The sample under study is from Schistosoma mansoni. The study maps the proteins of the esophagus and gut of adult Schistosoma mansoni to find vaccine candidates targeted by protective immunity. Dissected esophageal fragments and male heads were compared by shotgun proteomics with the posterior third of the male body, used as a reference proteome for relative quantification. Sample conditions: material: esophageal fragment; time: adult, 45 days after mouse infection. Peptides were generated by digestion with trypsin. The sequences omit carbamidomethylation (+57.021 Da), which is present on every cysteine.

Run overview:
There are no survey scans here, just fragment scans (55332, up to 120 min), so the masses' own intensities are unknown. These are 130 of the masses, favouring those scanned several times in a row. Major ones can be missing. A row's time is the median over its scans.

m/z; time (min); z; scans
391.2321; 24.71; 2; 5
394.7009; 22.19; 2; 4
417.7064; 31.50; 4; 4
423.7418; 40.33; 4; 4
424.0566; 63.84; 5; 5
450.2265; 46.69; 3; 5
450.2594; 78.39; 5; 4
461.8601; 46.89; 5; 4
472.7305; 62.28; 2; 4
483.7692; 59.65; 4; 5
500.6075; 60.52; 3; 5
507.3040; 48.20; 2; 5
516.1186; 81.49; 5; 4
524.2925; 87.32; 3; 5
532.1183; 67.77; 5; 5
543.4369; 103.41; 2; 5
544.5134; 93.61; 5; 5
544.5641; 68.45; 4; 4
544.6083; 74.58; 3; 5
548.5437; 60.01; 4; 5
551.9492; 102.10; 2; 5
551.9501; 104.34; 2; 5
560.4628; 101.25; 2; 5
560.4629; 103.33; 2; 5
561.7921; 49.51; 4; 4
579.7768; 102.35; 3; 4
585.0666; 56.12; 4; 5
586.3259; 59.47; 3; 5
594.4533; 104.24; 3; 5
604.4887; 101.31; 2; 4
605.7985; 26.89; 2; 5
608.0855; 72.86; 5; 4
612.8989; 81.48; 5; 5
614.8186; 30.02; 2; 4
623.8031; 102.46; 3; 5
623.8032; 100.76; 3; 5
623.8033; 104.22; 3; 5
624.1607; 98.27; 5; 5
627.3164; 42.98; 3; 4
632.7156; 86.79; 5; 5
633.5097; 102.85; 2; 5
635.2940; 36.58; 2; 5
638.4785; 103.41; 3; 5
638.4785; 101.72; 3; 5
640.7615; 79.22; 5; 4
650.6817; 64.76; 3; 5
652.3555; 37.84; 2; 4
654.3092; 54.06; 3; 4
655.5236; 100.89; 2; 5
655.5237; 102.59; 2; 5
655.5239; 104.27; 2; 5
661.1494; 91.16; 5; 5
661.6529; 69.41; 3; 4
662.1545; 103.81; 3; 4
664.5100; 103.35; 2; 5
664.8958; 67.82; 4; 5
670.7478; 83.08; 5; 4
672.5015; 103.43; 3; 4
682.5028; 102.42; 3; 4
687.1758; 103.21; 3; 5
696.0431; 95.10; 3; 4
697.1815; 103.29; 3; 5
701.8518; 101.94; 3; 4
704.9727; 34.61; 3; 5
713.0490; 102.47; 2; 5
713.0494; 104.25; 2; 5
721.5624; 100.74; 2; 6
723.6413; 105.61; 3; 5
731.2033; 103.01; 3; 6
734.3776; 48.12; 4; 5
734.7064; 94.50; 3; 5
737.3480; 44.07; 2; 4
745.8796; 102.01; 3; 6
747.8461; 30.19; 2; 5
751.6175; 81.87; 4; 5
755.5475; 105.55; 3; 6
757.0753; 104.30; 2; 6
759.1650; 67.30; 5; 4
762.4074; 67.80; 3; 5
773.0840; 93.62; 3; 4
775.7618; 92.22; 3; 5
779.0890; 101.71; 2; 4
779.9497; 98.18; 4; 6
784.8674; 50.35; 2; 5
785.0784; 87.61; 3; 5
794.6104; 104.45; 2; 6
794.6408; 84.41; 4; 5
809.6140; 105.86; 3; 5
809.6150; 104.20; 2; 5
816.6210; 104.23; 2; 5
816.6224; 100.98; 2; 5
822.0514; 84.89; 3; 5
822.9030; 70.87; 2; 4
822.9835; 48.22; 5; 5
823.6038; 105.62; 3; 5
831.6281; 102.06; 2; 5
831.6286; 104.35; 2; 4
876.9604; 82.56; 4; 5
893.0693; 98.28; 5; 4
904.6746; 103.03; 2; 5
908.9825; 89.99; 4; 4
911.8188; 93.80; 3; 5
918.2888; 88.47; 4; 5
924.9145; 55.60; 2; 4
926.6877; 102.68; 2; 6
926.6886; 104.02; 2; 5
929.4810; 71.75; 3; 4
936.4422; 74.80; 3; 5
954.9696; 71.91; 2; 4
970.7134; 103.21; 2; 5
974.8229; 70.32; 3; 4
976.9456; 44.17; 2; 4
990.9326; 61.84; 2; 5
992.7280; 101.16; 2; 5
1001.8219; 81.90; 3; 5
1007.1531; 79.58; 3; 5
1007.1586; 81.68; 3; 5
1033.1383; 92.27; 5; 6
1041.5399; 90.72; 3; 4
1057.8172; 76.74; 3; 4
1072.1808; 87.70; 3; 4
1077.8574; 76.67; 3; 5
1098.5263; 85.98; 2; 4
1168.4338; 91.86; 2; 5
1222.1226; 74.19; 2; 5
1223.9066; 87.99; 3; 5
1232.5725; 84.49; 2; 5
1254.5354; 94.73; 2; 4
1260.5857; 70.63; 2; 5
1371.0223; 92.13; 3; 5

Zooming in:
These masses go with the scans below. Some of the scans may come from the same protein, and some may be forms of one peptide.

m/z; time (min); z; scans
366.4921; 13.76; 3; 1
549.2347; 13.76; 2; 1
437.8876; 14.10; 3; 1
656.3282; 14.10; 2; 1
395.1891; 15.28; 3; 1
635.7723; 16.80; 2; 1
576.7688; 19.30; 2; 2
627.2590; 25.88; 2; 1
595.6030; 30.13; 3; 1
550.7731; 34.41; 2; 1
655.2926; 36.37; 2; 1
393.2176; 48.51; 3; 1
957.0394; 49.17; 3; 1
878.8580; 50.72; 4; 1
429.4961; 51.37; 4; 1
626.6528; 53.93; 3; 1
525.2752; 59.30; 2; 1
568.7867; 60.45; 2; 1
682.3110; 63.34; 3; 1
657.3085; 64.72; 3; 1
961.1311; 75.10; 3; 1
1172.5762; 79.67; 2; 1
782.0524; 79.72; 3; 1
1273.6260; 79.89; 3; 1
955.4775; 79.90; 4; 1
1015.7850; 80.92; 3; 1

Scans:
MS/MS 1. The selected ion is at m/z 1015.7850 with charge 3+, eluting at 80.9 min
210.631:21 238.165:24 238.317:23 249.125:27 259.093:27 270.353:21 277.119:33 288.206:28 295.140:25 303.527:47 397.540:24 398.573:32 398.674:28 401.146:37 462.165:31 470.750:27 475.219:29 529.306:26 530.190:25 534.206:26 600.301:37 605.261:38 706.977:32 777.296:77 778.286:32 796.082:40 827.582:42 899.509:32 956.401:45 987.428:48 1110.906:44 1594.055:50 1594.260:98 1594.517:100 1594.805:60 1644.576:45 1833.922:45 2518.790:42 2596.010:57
Top hit: WEM(ox)AENPIFESPTTNVLNPTFEENGY (about even)
From: Integrin beta (beta-Int1, E7BBC0), if the peptide is right
Explained peaks: y8 = 956.401, b4 = 534.206, b6 = 777.296, b8 = 987.428

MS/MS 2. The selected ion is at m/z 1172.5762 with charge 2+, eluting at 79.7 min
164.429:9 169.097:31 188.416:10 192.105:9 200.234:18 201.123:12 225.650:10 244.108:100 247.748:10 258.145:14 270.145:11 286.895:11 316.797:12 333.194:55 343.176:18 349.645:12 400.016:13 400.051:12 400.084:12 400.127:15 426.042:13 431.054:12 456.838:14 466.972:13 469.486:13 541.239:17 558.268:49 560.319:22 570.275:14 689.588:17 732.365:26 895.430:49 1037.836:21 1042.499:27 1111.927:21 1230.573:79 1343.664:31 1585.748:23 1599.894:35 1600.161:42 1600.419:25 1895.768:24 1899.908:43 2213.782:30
Top hit: WGVTPAFNQLSTFYGDNIWK (almost certain)
From: Family S28 unassigned peptidase (S28 family) (G4VRT6)
Explained peaks: y2 = 333.194, y4 = 560.319, y6 = 732.365, y7 = 895.430, y8 = 1042.499, y10 = 1230.573, y11 = 1343.664, b2 = 244.108, b3 = 343.176, internal PA = 169.097, internal VT = 201.123, internal GVT = 258.145, internal TPA = 270.145, internal PAFNQ = 558.268

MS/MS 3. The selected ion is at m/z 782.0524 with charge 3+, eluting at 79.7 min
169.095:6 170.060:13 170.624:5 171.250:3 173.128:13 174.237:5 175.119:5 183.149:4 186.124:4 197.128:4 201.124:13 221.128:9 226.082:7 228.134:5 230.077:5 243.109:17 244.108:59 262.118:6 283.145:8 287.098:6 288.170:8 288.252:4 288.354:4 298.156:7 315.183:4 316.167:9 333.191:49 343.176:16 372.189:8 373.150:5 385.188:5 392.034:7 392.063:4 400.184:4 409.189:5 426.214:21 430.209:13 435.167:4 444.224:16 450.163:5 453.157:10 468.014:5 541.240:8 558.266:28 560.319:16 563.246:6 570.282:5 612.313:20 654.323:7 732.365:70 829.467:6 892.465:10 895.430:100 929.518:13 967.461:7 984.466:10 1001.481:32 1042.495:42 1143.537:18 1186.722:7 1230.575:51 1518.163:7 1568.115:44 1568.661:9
The same neutral mass as scan 2, at another charge and at about the same time. Recurring here: that scan's b2, b3, y2, y4, y6, y7, y8 and y10.
Top hit: WGVTPAFNQLSTFYGDNIWK (almost certain)
From: Family S28 unassigned peptidase (S28 family) (G4VRT6)
Explained peaks: y2 = 333.191, y4 = 560.319, y6 = 732.365, y7 = 895.430, y8 = 1042.495, y9 = 1143.537, y10 = 1230.575, b2 = 244.108, b3 = 343.176, b4 = 444.224, b6 = 612.313, b9 = 1001.481, y2-17 = 316.167, b4-18 = 426.214, a3 = 315.183, internal PA = 169.095, internal VT-28 = 173.128, internal VT = 201.124, internal NI = 228.134, internal DN = 230.077, internal NQ = 243.109, internal FN = 262.118, internal GDN = 287.098, internal GDNI = 400.184, internal PAFN = 430.209, internal YGDN = 450.163, internal PAFNQ = 558.266

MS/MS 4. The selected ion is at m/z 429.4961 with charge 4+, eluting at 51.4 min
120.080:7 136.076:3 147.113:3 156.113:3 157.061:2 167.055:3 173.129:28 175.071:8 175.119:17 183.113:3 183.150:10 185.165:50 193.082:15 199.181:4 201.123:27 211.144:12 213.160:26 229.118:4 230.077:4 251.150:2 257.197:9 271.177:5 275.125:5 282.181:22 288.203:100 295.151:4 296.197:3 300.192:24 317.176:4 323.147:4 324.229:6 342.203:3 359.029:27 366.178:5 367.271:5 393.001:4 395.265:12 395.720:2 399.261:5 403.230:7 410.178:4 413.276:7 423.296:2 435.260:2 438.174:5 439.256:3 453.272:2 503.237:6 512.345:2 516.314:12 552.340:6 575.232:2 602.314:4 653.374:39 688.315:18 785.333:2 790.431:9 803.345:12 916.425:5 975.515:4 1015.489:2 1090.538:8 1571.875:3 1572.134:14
Top hit: VISLVLDGGAHHLDLR (almost certain)
From: Family S28 unassigned peptidase (S28 family) (G4VRT6)
Explained peaks: y1 = 175.119, y2 = 288.203, y3 = 403.230, y4 = 516.314, y5 = 653.374, y6 = 790.431, y6^2 = 395.720, y9 = 975.515, y10 = 1090.538, y11^2 = 602.314, b2 = 213.160, b3 = 300.192, b4 = 413.276, b5 = 512.345, y2-17 = 271.177, b3-18 = 282.181, b4-18 = 395.265, a2 = 185.165, internal IS-28 = 173.129, internal IS-18 = 183.113, internal IS = 201.123, internal LD = 229.118, internal DGG = 230.077, internal HL = 251.150, internal HH = 275.125, internal GGAH = 323.147, internal LDL = 342.203, internal HLD = 366.178, internal HHLD = 503.237

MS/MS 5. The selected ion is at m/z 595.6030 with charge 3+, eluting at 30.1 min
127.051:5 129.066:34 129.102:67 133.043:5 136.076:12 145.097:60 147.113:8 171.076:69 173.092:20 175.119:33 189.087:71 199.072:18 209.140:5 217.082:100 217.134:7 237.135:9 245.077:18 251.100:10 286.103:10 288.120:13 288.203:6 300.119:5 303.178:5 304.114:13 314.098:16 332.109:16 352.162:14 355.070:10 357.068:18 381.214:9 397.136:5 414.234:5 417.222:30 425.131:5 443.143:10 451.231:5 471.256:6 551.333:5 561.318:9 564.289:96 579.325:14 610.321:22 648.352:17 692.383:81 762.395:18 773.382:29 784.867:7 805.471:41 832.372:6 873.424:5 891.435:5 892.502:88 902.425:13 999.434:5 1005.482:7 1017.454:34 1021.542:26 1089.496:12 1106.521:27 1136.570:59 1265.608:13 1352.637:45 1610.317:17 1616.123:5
Top hit: TDSESEDESLKFNQR (almost certain)
From: Integrin beta (beta-Int1, E7BBC0)
Explained peaks: y1 = 175.119, y2 = 303.178, y3 = 417.222, y4 = 564.289, y5 = 692.383, y6 = 805.471, y7 = 892.502, y8 = 1021.542, y9 = 1136.570, y10 = 1265.608, y11 = 1352.637, y13^2 = 784.867, b2 = 217.082, b3 = 304.114, b2-18 = 199.072, b3-18 = 286.103, a2 = 189.087, internal ED = 245.077, internal DSE-18 = 314.098, internal DSE = 332.109

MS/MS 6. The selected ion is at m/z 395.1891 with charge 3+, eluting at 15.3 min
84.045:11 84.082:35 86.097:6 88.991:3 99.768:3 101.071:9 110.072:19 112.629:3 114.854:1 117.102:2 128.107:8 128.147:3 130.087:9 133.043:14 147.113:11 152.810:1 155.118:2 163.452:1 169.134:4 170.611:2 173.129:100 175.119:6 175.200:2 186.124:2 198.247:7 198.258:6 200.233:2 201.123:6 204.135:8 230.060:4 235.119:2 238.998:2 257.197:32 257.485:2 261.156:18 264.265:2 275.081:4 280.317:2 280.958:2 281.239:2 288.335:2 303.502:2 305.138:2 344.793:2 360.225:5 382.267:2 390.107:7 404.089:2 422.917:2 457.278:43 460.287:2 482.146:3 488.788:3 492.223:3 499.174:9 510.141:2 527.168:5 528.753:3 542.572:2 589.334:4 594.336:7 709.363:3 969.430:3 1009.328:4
Top hit: TVCNDHPVGGK (almost certain)
From: Integrin beta (beta-Int1, E7BBC0)
Explained peaks: y1 = 147.113, y2 = 204.135, y3 = 261.156, y4 = 360.225, y5 = 457.278, y6 = 594.336, y7 = 709.363, y9^2 = 492.223, b2 = 201.123, y1-17 = 130.087, y2-18 = 186.124, a2 = 173.129, internal HP = 235.119, internal CN = 275.081, internal CND = 390.107, internal CNDH = 527.168, immonium K-17 = 84.082, immonium H = 110.072, immonium C(cam) = 133.043

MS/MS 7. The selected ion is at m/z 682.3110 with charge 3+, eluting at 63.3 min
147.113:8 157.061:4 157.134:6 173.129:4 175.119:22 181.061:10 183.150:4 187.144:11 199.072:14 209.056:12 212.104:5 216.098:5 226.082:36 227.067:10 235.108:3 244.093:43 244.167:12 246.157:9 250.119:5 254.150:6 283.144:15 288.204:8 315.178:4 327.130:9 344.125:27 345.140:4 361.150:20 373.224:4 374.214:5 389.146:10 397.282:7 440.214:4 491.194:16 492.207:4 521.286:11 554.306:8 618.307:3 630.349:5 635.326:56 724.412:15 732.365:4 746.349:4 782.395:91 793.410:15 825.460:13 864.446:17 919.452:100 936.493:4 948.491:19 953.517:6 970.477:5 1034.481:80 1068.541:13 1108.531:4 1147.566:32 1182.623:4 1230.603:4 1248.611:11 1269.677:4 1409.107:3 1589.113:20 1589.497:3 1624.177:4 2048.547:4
Top hit: ENYFDQTLDHFNFQAR (almost certain)
From: Family S28 unassigned peptidase (S28 family) (G4VRT6)
Explained peaks: y1 = 175.119, y2 = 246.157, y3 = 374.214, y4 = 521.286, y5 = 635.326, y6 = 782.395, y7 = 919.452, y8 = 1034.481, y9 = 1147.566, y10 = 1248.611, y12^2 = 746.349, b2 = 244.093, y10-18 = 1230.603, b2-18 = 226.082, b2-17 = 227.067, b3-18 = 389.146, a2 = 216.098, internal DQT-18 = 327.130, internal DQT = 345.140, internal FDQT = 492.207
Probable co-eluting peptide: AAQNLHVVDIFSCSLDQTGLHELR/4 at m/z 681.60, with y2 = 288.204, y4 = 554.306, y6 = 724.412, y7 = 825.460, b9 = 948.491, y8 = 953.517, y9 = 1068.541

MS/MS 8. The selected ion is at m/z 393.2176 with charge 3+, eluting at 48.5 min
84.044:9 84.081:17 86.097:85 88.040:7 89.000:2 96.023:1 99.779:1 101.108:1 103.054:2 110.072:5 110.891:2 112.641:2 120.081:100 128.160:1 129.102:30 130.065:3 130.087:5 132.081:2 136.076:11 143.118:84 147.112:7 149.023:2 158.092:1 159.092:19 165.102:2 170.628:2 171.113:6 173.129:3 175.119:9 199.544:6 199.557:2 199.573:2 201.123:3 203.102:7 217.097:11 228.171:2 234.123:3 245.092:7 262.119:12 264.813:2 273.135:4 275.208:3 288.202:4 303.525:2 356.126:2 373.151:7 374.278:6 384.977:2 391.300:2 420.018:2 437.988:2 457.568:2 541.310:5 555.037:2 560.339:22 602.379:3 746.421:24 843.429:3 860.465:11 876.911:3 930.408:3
Top hit: GLFNWGEVKK (almost certain)
From: Fatty acid desaturase, putative (A0A3Q0KLZ3)
Explained peaks: y1 = 147.112, y2 = 275.208, y3 = 374.278, y5 = 560.339, y6 = 746.421, y7 = 860.465, b2 = 171.113, y1-18 = 129.102, y1-17 = 130.087, y7-17 = 843.429, a2 = 143.118, internal VK = 228.171, internal FN-28 = 234.123, internal FN = 262.119, internal WGE = 373.151, immonium E-18 = 84.044, immonium K-17 = 84.081, immonium L/I = 86.097, immonium K = 101.108, immonium F = 120.081, immonium W = 159.092

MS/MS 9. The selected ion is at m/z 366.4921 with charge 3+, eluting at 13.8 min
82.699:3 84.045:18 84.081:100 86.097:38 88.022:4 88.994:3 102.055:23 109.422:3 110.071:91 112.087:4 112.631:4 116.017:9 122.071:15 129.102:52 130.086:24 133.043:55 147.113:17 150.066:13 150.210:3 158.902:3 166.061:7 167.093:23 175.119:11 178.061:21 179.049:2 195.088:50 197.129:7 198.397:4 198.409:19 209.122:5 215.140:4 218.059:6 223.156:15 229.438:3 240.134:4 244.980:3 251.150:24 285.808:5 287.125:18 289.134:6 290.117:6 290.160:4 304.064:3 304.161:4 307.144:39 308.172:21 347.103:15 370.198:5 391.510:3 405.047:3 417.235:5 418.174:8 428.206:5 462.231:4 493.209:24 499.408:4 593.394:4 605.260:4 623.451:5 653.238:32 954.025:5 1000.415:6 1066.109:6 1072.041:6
Top hit: GHLHCGECK (almost certain)
From: Integrin beta (beta-Int1, E7BBC0)
Explained peaks: y1 = 147.113, y2 = 307.144, y4 = 493.209, y5 = 653.238, b2 = 195.088, b3 = 308.172, b5 = 605.260, y1-18 = 129.102, y1-17 = 130.086, y2-18 = 289.134, y2-17 = 290.117, y3-18 = 418.174, b3-18 = 290.160, a2 = 167.093, internal CG = 218.059, internal HL-28 = 223.156, internal HL = 251.150, internal CGE = 347.103, immonium E-18 = 84.045, immonium K-17 = 84.081, immonium L/I = 86.097, immonium E = 102.055, immonium H = 110.071, immonium C(cam) = 133.043

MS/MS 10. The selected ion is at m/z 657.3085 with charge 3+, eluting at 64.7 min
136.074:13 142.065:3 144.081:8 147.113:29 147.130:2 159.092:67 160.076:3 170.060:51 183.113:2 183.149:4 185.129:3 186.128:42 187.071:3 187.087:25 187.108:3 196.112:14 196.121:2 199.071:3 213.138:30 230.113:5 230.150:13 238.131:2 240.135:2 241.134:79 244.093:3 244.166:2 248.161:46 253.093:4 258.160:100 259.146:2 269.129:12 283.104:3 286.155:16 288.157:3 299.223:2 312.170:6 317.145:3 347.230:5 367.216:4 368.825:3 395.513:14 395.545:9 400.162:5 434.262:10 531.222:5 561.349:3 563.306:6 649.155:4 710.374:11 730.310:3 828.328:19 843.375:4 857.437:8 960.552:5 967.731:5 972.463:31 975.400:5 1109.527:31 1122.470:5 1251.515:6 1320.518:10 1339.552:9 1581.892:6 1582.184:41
Top hit: WVAGEGNFHDFFESVTK (almost certain)
From: Family S28 unassigned peptidase (S28 family) (G4VRT6)
Explained peaks: y1 = 147.113, y2 = 248.161, y3 = 347.230, y4 = 434.262, y5 = 563.306, y6 = 710.374, y7 = 857.437, y8 = 972.463, y9 = 1109.527, b2 = 286.155, y2-18 = 230.150, b8-18 = 843.375, a2 = 258.160, internal GE = 187.071, internal SV = 187.108, internal GEG = 244.093, internal HD = 253.093, internal SVT = 288.157, internal FHD = 400.162, immonium W = 159.092

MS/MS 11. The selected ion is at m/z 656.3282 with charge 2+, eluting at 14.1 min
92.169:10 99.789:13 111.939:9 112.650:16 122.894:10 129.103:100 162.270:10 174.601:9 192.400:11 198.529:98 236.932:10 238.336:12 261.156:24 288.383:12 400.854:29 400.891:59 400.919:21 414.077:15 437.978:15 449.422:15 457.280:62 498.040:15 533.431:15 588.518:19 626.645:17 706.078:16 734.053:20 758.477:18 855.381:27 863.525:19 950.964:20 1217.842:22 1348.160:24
Top hit: KTVCNDHPVGGK (about even)
From: Integrin beta (beta-Int1, E7BBC0), if the peptide is right
Explained peaks: y3 = 261.156, y5 = 457.280, b7 = 855.381, y1-18 = 129.103

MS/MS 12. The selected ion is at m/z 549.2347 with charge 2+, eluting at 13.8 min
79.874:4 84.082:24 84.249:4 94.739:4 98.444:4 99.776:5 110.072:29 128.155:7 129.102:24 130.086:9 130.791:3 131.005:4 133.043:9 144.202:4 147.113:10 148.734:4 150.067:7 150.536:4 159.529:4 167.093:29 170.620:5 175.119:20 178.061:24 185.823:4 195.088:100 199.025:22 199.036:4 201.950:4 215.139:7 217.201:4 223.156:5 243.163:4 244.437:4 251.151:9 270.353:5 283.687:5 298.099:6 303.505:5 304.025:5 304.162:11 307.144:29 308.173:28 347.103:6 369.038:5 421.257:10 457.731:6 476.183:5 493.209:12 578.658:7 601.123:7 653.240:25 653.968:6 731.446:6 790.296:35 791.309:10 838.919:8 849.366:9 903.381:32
Same neutral mass as scan 9, in a different charge state and at about the same time. Shared peaks include scan 9's b2, b3, y1, y2, y4 and y5.
Top hit: GHLHCGECK (almost certain)
From: Integrin beta (beta-Int1, E7BBC0)
Explained peaks: y1 = 147.113, y2 = 307.144, y4 = 493.209, y5 = 653.240, y6 = 790.296, y7 = 903.381, b2 = 195.088, b3 = 308.173, b8^2 = 476.183, y1-18 = 129.102, y1-17 = 130.086, a2 = 167.093, internal HL-28 = 223.156, internal HL = 251.151, internal HC = 298.099, internal CGE = 347.103, immonium K-17 = 84.082, immonium H = 110.072, immonium C(cam) = 133.043

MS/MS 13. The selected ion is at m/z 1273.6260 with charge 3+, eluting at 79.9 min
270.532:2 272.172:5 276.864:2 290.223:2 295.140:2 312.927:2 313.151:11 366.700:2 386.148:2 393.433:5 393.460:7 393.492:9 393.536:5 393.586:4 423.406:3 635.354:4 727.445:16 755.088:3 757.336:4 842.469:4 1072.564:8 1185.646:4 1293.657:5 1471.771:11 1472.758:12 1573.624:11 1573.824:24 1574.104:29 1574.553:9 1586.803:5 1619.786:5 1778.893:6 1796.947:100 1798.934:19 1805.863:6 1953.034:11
Top hit: GCPQSSIEDVESVLLDHGVPLDQASLTEDIQLTPR (highly likely)
From: Integrin beta (beta-Int1, E7BBC0)
Explained peaks: y2 = 272.172, y6 = 727.445, y7 = 842.469, y9 = 1072.564, y10 = 1185.646, y13 = 1471.771, y14 = 1586.803, y16 = 1796.947, y18 = 1953.034, internal PQS-18 = 295.140, internal PQS = 313.151, internal CPQ = 386.148

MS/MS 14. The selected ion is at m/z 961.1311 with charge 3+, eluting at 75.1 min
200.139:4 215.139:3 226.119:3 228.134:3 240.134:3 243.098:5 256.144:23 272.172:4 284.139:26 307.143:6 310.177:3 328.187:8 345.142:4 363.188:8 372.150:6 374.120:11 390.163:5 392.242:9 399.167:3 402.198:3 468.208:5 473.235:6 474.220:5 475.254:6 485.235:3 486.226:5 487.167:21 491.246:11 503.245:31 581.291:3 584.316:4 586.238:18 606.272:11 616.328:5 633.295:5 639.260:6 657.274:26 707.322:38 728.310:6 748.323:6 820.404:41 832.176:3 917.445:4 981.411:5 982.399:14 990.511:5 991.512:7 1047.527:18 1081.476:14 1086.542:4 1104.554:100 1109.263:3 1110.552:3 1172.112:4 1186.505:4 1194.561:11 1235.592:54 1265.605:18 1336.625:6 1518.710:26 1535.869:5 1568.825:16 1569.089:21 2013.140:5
Top hit: TSSNIIFSNGNLDPWMGGGILTDQSEK (almost certain)
From: Family S28 unassigned peptidase (S28 family) (G4VRT6)
Explained peaks: y3 = 363.188, y4 = 491.246, y5 = 606.272, y6 = 707.322, y7 = 820.404, y9 = 990.511, y10 = 1047.527, y11 = 1104.554, y12 = 1235.592, b4 = 390.163, b5 = 503.245, b6 = 616.328, y4-18 = 473.235, y4-17 = 474.220, y11-18 = 1086.542, b4-18 = 372.150, b5-18 = 485.235, a5 = 475.254, internal NI-28 = 200.139, internal LT = 215.139, internal NI = 228.134, internal PW-28 = 256.144, internal PW = 284.139, internal TDQ = 345.142, internal DPW = 399.167, internal SSNI = 402.198

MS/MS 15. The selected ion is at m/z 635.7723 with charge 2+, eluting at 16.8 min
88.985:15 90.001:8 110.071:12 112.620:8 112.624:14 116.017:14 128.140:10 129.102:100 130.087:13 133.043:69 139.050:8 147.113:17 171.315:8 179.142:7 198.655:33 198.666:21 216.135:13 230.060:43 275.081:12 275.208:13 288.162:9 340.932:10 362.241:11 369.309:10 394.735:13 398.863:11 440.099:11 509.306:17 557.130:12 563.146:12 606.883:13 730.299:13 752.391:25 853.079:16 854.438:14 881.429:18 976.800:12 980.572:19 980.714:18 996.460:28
Top hit: CNDENEFSKK (almost certain)
From: Integrin beta (beta-Int1, E7BBC0)
Explained peaks: y1 = 147.113, y2 = 275.208, y3 = 362.241, y4 = 509.306, y6 = 752.391, y7 = 881.429, y8 = 996.460, b2 = 275.081, y1-18 = 129.102, y1-17 = 130.087, a1 = 133.043

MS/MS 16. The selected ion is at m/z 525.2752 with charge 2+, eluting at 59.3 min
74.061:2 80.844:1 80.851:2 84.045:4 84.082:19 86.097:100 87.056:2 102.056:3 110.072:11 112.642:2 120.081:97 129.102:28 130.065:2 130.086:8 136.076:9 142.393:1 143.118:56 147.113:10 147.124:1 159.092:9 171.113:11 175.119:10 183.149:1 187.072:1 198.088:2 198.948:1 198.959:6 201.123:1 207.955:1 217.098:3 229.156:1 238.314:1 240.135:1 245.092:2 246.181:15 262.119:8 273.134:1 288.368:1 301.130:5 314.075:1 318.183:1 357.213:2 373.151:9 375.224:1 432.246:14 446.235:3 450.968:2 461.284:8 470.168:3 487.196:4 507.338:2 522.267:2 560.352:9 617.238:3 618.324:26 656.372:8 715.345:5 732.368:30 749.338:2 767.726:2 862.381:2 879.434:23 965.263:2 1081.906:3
Against scan 8, the neutral mass is about 128.10 Da lighter. Recurring here: that scan's b2 and y1. Shifted by that mass: that scan's y3 to 246.181 (y2 here), y5 to 432.246 (y4 here), y6 to 618.324 (y5 here), y7 to 732.368 (y6 here).
Top hit: GLFNWGEVK (almost certain)
From: Fatty acid desaturase, putative (A0A3Q0KLZ3)
Explained peaks: y1 = 147.113, y2 = 246.181, y3 = 375.224, y4 = 432.246, y5 = 618.324, y6 = 732.368, y7 = 879.434, b2 = 171.113, b3 = 318.183, y1-18 = 129.102, y1-17 = 130.086, y2-17 = 229.156, y3-18 = 357.213, y6-17 = 715.345, a2 = 143.118, internal GE = 187.072, internal FN = 262.119, internal NW-28 = 273.134, internal NW = 301.130, internal WGE = 373.151, internal NWGE = 487.196, immonium E-18 = 84.045, immonium K-17 = 84.082, immonium L/I = 86.097, immonium N = 87.056, immonium E = 102.056, immonium F = 120.081, immonium W = 159.092

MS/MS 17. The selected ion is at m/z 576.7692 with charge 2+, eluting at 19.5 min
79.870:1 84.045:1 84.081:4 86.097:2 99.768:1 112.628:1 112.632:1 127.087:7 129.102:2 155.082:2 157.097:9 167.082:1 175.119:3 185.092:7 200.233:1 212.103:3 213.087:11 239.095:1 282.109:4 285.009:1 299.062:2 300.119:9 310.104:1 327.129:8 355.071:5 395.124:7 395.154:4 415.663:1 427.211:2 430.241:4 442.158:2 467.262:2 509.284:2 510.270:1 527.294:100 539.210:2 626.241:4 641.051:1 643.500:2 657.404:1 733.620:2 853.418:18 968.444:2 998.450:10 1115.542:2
Top hit: SPDPNDPPSAR (almost certain)
From: Family S28 unassigned peptidase (S28 family) (G4VRT6)
Explained peaks: y1 = 175.119, y4 = 430.241, y5 = 527.294, y8 = 853.418, y8^2 = 427.211, y9 = 968.444, b2 = 185.092, b3 = 300.119, b6 = 626.241, y5-18 = 509.284, y5-17 = 510.270, b2-18 = 167.082, b3-18 = 282.109, a2 = 157.097, internal PN = 212.103, internal PD = 213.087, internal DPN = 327.129, internal DPND = 442.158, internal PDPND = 539.210

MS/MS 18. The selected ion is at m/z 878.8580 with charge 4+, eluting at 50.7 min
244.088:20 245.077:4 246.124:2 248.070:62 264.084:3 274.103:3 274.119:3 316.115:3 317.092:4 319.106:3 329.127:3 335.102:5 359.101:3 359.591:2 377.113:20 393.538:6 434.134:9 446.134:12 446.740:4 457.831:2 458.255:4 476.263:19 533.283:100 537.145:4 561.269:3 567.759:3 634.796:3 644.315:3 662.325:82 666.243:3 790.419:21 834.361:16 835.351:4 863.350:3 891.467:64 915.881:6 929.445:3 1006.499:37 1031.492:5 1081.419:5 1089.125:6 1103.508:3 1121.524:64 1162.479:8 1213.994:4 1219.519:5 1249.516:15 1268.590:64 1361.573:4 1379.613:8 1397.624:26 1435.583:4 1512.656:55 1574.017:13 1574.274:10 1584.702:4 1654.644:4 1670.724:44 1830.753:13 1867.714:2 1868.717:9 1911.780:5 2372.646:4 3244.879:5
Top hit: SCSECMGIRPACSWCSADEFDDTKEGPGFR (almost certain)
From: Integrin beta (beta-Int1, E7BBC0)
Explained peaks: y4 = 476.263, y5 = 533.283, y6 = 662.325, y7 = 790.419, y8 = 891.467, y9 = 1006.499, y10 = 1121.524, y10^2 = 561.269, y11 = 1268.590, y11^2 = 634.796, y12 = 1397.624, y13 = 1512.656, y15 = 1670.724, y16 = 1830.753, y16^2 = 915.881, y24^2 = 1379.613, y28^3 = 1089.125, b2 = 248.070, b3 = 335.102, b9 = 1081.419, b11 = 1249.516, y6-18 = 644.315, y10-18 = 1103.508, b3-18 = 317.092, b4-18 = 446.134, internal DE = 245.077, internal SW-28 = 246.124, internal SAD = 274.103, internal SW = 274.119, internal ADE = 316.115, internal ACS = 319.106, internal PAC = 329.127, internal CSE-18 = 359.101, internal CSE = 377.113, internal CSAD = 434.134, internal MGIR = 458.255, internal CSEC = 537.145

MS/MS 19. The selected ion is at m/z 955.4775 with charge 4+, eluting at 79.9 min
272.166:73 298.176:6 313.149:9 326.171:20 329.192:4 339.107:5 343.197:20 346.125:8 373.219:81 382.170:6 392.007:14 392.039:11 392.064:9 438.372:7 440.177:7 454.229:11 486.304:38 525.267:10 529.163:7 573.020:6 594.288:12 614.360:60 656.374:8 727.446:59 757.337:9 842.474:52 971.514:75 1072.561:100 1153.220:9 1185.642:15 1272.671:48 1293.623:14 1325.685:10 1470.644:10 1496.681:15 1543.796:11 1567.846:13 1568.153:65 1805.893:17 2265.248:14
Same neutral mass as scan 13, in a different charge state and at about the same time. The peaks in common include that scan's y2, y6, y7, y9 and y10.
Top hit: GCPQSSIEDVESVLLDHGVPLDQASLTEDIQLTPR (highly likely)
From: Integrin beta (beta-Int1, E7BBC0)
Explained peaks: y2 = 272.166, y3 = 373.219, y4 = 486.304, y5 = 614.360, y6 = 727.446, y7 = 842.474, y8 = 971.514, y9 = 1072.561, y10 = 1185.642, y11 = 1272.671, internal PQS = 313.149, internal PLD = 326.171, internal QLT = 343.197, internal TED = 346.125, internal PLDQ = 454.229, internal PLDQA = 525.267

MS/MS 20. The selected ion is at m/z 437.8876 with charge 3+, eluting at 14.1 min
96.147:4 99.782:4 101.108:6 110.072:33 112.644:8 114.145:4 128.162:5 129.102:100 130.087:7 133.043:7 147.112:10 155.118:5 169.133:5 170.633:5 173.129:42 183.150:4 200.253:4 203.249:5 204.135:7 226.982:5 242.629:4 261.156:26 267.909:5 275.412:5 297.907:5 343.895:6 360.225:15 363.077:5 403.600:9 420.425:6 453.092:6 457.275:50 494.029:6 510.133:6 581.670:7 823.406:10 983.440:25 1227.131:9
Relative to scan 6, this peptide measures about 128.10 Da heavier. The peaks in common include scan 6's y1, y2, y3, y4 and y5.
Top hit: KTVCNDHPVGGK (almost certain)
From: Integrin beta (beta-Int1, E7BBC0)
Explained peaks: y1 = 147.112, y2 = 204.135, y3 = 261.156, y4 = 360.225, y5 = 457.275, y8 = 823.406, y9 = 983.440, y1-18 = 129.102, y1-17 = 130.087, a1 = 101.108, immonium H = 110.072, immonium C(cam) = 133.043

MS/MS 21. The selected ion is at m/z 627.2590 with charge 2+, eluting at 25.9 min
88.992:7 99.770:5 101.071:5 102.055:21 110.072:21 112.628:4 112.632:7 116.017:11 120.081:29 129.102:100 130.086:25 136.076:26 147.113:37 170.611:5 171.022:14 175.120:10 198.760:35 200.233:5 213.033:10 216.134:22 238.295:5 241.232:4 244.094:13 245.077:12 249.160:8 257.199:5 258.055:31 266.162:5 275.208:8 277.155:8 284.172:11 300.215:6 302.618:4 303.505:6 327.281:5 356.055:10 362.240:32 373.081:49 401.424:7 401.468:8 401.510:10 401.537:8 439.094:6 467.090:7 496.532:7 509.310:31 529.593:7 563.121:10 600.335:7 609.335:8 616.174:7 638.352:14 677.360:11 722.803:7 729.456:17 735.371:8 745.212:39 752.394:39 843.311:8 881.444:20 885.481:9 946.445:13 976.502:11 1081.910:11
Compared with scan 15, the neutral mass is about 17.03 Da lighter. Recurring here: that scan's y1, y2, y3, y4, y6 and y7. Moved by the same mass: scan 15's b2 to 258.055.
Top hit: CN(-nh3)DENEFSKK (more likely than not)
From: Integrin beta (beta-Int1, E7BBC0), if the peptide is right
Explained peaks: y1 = 147.113, y2 = 275.208, y3 = 362.240, y4 = 509.310, y5 = 638.352, y6 = 752.394, y7 = 881.444, b2 = 258.055, b3 = 373.081, b5 = 616.174, b6 = 745.212, y1-18 = 129.102, y1-17 = 130.086, y2-18 = 257.199, y6-17 = 735.371, b3-17 = 356.055, immonium E = 102.055, immonium F = 120.081

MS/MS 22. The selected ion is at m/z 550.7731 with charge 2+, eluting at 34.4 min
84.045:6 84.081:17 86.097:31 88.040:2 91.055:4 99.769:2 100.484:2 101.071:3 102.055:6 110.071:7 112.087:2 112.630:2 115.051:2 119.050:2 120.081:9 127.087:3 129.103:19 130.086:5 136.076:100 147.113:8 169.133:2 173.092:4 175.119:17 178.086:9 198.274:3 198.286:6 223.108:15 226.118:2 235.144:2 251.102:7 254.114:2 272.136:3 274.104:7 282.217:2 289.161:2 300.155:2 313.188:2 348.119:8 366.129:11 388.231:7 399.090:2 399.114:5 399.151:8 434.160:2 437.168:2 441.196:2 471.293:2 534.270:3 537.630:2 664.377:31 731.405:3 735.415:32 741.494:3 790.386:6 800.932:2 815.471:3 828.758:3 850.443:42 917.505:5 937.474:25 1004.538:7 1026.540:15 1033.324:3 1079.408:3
Top hit: YSDAIYVNR (almost certain)
From: Integrin beta (beta-Int1, E7BBC0)
Explained peaks: y1 = 175.119, y2 = 289.161, y3 = 388.231, y5 = 664.377, y6 = 735.415, y7 = 850.443, y8 = 937.474, b2 = 251.102, b3 = 366.129, b4 = 437.168, y2-17 = 272.136, y4-17 = 534.270, b3-18 = 348.119, a2 = 223.108, internal SDA = 274.104, internal DAI = 300.155, immonium L/I = 86.097, immonium D = 88.040, immonium R-17 = 112.087, immonium Y = 136.076

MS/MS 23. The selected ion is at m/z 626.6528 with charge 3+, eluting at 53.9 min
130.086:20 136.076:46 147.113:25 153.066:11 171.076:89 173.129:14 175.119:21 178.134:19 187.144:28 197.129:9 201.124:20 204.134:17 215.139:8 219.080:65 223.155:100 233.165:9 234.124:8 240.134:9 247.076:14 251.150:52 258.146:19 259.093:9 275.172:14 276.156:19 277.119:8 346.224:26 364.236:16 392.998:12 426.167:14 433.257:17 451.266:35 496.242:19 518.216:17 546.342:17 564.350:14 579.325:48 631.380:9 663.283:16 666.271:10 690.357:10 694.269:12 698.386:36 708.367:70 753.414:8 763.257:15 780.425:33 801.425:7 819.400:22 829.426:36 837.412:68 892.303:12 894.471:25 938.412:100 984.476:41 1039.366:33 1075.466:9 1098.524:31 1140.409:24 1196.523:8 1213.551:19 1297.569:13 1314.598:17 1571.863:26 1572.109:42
Top hit: HILSLTDNFEEFREK (almost certain)
From: Integrin beta (beta-Int1, E7BBC0)
Explained peaks: y1 = 147.113, y2 = 276.156, y4 = 579.325, y5 = 708.367, y6 = 837.412, y7 = 984.476, y8 = 1098.524, y9 = 1213.551, y10 = 1314.598, b2 = 251.150, b3 = 364.236, b4 = 451.266, b5 = 564.350, b7 = 780.425, b8 = 894.471, y1-17 = 130.086, y2-18 = 258.146, y5-18 = 690.357, y6-18 = 819.400, y9-17 = 1196.523, y10-17 = 1297.569, b3-18 = 346.224, b4-18 = 433.257, b5-18 = 546.342, a2 = 223.155, internal LS-28 = 173.129, internal LT-28 = 187.144, internal LT-18 = 197.129, internal LS = 201.124, internal LT = 215.139, internal EE = 259.093, internal FE = 277.119

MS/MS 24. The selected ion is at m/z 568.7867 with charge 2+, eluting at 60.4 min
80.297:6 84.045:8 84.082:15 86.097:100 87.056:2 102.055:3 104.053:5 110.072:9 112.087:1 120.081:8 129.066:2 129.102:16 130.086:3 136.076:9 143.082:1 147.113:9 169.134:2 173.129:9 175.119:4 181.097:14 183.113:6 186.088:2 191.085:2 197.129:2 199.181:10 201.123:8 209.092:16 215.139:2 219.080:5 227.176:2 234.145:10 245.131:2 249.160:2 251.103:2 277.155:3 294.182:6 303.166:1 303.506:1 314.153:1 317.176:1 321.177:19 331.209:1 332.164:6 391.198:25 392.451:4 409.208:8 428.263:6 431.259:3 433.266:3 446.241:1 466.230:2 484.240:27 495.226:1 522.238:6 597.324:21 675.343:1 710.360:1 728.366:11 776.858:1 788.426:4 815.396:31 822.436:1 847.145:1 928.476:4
Top hit: (pyro)-QPISMIYSSK (almost certain)
From: Integrin beta (beta-Int1, E7BBC0)
Explained peaks: y1 = 147.113, y2 = 234.145, y3 = 321.177, y4 = 484.240, y5 = 597.324, y6 = 728.366, y7 = 815.396, y8 = 928.476, b2 = 209.092, b4 = 409.208, y1-18 = 129.102, y1-17 = 130.086, y3-18 = 303.166, y4-18 = 466.230, y6-18 = 710.360, b4-18 = 391.198, b5-18 = 522.238, a1 = 84.045, a2 = 181.097, a3 = 294.182, internal IS-28 = 173.129, internal IS-18 = 183.113, internal SM-28 = 191.085, internal IS = 201.123, internal SM = 219.080, internal MI = 245.131, internal IY-28 = 249.160, internal YS = 251.103, internal IY = 277.155, internal ISM-18 = 314.153, internal ISM = 332.164, internal SMIY = 495.226, immonium K-17 = 84.082, immonium L/I = 86.097, immonium M = 104.053, immonium Y = 136.076

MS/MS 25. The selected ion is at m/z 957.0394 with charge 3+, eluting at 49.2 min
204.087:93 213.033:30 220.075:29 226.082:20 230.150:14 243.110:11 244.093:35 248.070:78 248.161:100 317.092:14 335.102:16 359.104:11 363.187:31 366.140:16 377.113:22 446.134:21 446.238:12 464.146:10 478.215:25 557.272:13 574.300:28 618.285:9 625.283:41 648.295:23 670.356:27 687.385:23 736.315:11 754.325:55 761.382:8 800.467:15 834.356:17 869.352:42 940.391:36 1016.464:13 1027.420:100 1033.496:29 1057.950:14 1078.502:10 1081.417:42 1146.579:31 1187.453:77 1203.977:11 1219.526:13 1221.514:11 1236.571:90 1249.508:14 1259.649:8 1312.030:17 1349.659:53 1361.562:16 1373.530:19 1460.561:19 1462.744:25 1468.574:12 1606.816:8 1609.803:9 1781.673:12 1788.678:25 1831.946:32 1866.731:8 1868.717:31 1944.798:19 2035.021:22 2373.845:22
Compared with scan 18, this peptide measures about 643.31 Da lighter. Recurring here: scan 18's b2, b3, b9 and b11. Shifted by that mass: that scan's y8 to 248.161 (y2 here), y9 to 363.187 (y3 here), y10 to 478.215 (y4 here), y11 to 625.283 (y5 here), y12 to 754.325 (y6 here).
Top hit: SCSECMGIRPACSWCSADEFDDTK (almost certain)
From: Integrin beta (beta-Int1, E7BBC0)
Explained peaks: y2 = 248.161, y3 = 363.187, y4 = 478.215, y5 = 625.283, y6 = 754.325, y7 = 869.352, y8 = 940.391, y9 = 1027.420, y10 = 1187.453, y11 = 1373.530, y12 = 1460.561, y15 = 1788.678, y16 = 1944.798, y18^2 = 1057.950, b2 = 248.070, b3 = 335.102, b4 = 464.146, b9 = 1081.417, b11 = 1249.508, y2-18 = 230.150, y6-18 = 736.315, b3-18 = 317.092, b4-18 = 446.134, a2 = 220.075, a11 = 1221.514, internal CSE-18 = 359.104, internal CSE = 377.113

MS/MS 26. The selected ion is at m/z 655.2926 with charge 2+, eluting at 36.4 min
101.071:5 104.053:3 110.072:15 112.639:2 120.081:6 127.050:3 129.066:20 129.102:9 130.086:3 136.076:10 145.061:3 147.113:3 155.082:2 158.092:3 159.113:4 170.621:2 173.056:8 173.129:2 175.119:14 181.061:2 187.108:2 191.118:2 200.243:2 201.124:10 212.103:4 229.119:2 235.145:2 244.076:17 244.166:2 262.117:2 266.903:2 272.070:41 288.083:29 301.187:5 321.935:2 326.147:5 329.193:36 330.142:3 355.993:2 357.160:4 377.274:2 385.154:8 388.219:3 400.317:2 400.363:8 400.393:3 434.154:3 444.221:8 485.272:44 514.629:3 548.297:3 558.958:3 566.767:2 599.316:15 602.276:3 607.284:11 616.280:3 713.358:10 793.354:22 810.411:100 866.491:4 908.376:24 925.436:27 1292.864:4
Top hit: (pyro)-QCIDPNNPSGPK (highly likely)
From: Integrin beta (beta-Int1, E7BBC0)
Explained peaks: y1 = 147.113, y2 = 244.166, y3 = 301.187, y4 = 388.219, y5 = 485.272, y6 = 599.316, y7 = 713.358, y8 = 810.411, y9 = 925.436, b2 = 272.070, b3 = 385.154, y1-18 = 129.102, y1-17 = 130.086, a2 = 244.076, a3 = 357.160, internal SG-18 = 127.050, internal SG = 145.061, internal GP = 155.082, internal ID-28 = 201.124, internal PN = 212.103, internal ID = 229.119, internal PNN = 326.147, immonium Q = 101.071

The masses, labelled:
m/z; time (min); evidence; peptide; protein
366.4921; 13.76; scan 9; GHLHCGECK; beta-Int1
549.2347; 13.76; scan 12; GHLHCGECK; beta-Int1
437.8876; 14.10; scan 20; KTVCNDHPVGGK; beta-Int1
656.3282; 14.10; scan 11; KTVCNDHPVGGK (uncertain); beta-Int1, if the peptide is right
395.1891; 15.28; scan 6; TVCNDHPVGGK; beta-Int1
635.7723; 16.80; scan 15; CNDENEFSKK; beta-Int1
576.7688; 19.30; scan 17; SPDPNDPPSAR; Family S28 unassigned peptidase (S28 family) (G4VRT6)
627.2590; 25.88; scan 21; CN(-nh3)DENEFSKK (uncertain); beta-Int1, if the peptide is right
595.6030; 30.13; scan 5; TDSESEDESLKFNQR; beta-Int1
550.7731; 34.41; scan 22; YSDAIYVNR; beta-Int1
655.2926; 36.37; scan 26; (pyro)-QCIDPNNPSGPK; beta-Int1
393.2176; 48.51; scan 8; GLFNWGEVKK; Fatty acid desaturase, putative (A0A3Q0KLZ3)
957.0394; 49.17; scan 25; SCSECMGIRPACSWCSADEFDDTK; beta-Int1
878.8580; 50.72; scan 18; SCSECMGIRPACSWCSADEFDDTKEGPGFR; beta-Int1
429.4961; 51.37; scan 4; VISLVLDGGAHHLDLR; Family S28 unassigned peptidase (S28 family) (G4VRT6)
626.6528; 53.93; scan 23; HILSLTDNFEEFREK; beta-Int1
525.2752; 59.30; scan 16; GLFNWGEVK; Fatty acid desaturase, putative (A0A3Q0KLZ3)
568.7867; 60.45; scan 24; (pyro)-QPISMIYSSK; beta-Int1
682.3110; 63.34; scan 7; ENYFDQTLDHFNFQAR; Family S28 unassigned peptidase (S28 family) (G4VRT6)
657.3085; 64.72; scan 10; WVAGEGNFHDFFESVTK; Family S28 unassigned peptidase (S28 family) (G4VRT6)
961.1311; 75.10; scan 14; TSSNIIFSNGNLDPWMGGGILTDQSEK; Family S28 unassigned peptidase (S28 family) (G4VRT6)
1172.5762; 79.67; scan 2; WGVTPAFNQLSTFYGDNIWK; Family S28 unassigned peptidase (S28 family) (G4VRT6)
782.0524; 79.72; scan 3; WGVTPAFNQLSTFYGDNIWK; Family S28 unassigned peptidase (S28 family) (G4VRT6)
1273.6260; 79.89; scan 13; GCPQSSIEDVESVLLDHGVPLDQASLTEDIQLTPR; beta-Int1
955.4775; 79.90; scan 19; GCPQSSIEDVESVLLDHGVPLDQASLTEDIQLTPR; beta-Int1
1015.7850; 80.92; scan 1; WEM(ox)AENPIFESPTTNVLNPTFEENGY (uncertain); beta-Int1, if the peptide is right

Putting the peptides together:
- Scans 2, 3, 4, 7, 10, 14 and 17: 6 peptides of Family S28 unassigned peptidase (S28 family) (G4VRT6). These scans cover residues 30-45, 185-201 and 383-456 of its 472 residues.
- Scans 5, 6, 9, 12, 13, 15, 18, 19, 20, 22, 23, 24, 25 and 26: 12 peptides of Integrin beta (beta-Int1, E7BBC0). These scans cover residues 36-65, 76-110, 218-232, 410-430, 493-501, 611-622, 690-714 and 768-776 of its 865 residues. Scans 1, 11 and 21 may belong here too.
- Scans 8 and 16: 2 peptides of Fatty acid desaturase, putative (A0A3Q0KLZ3). These scans cover residues 4-13 of its 444 residues.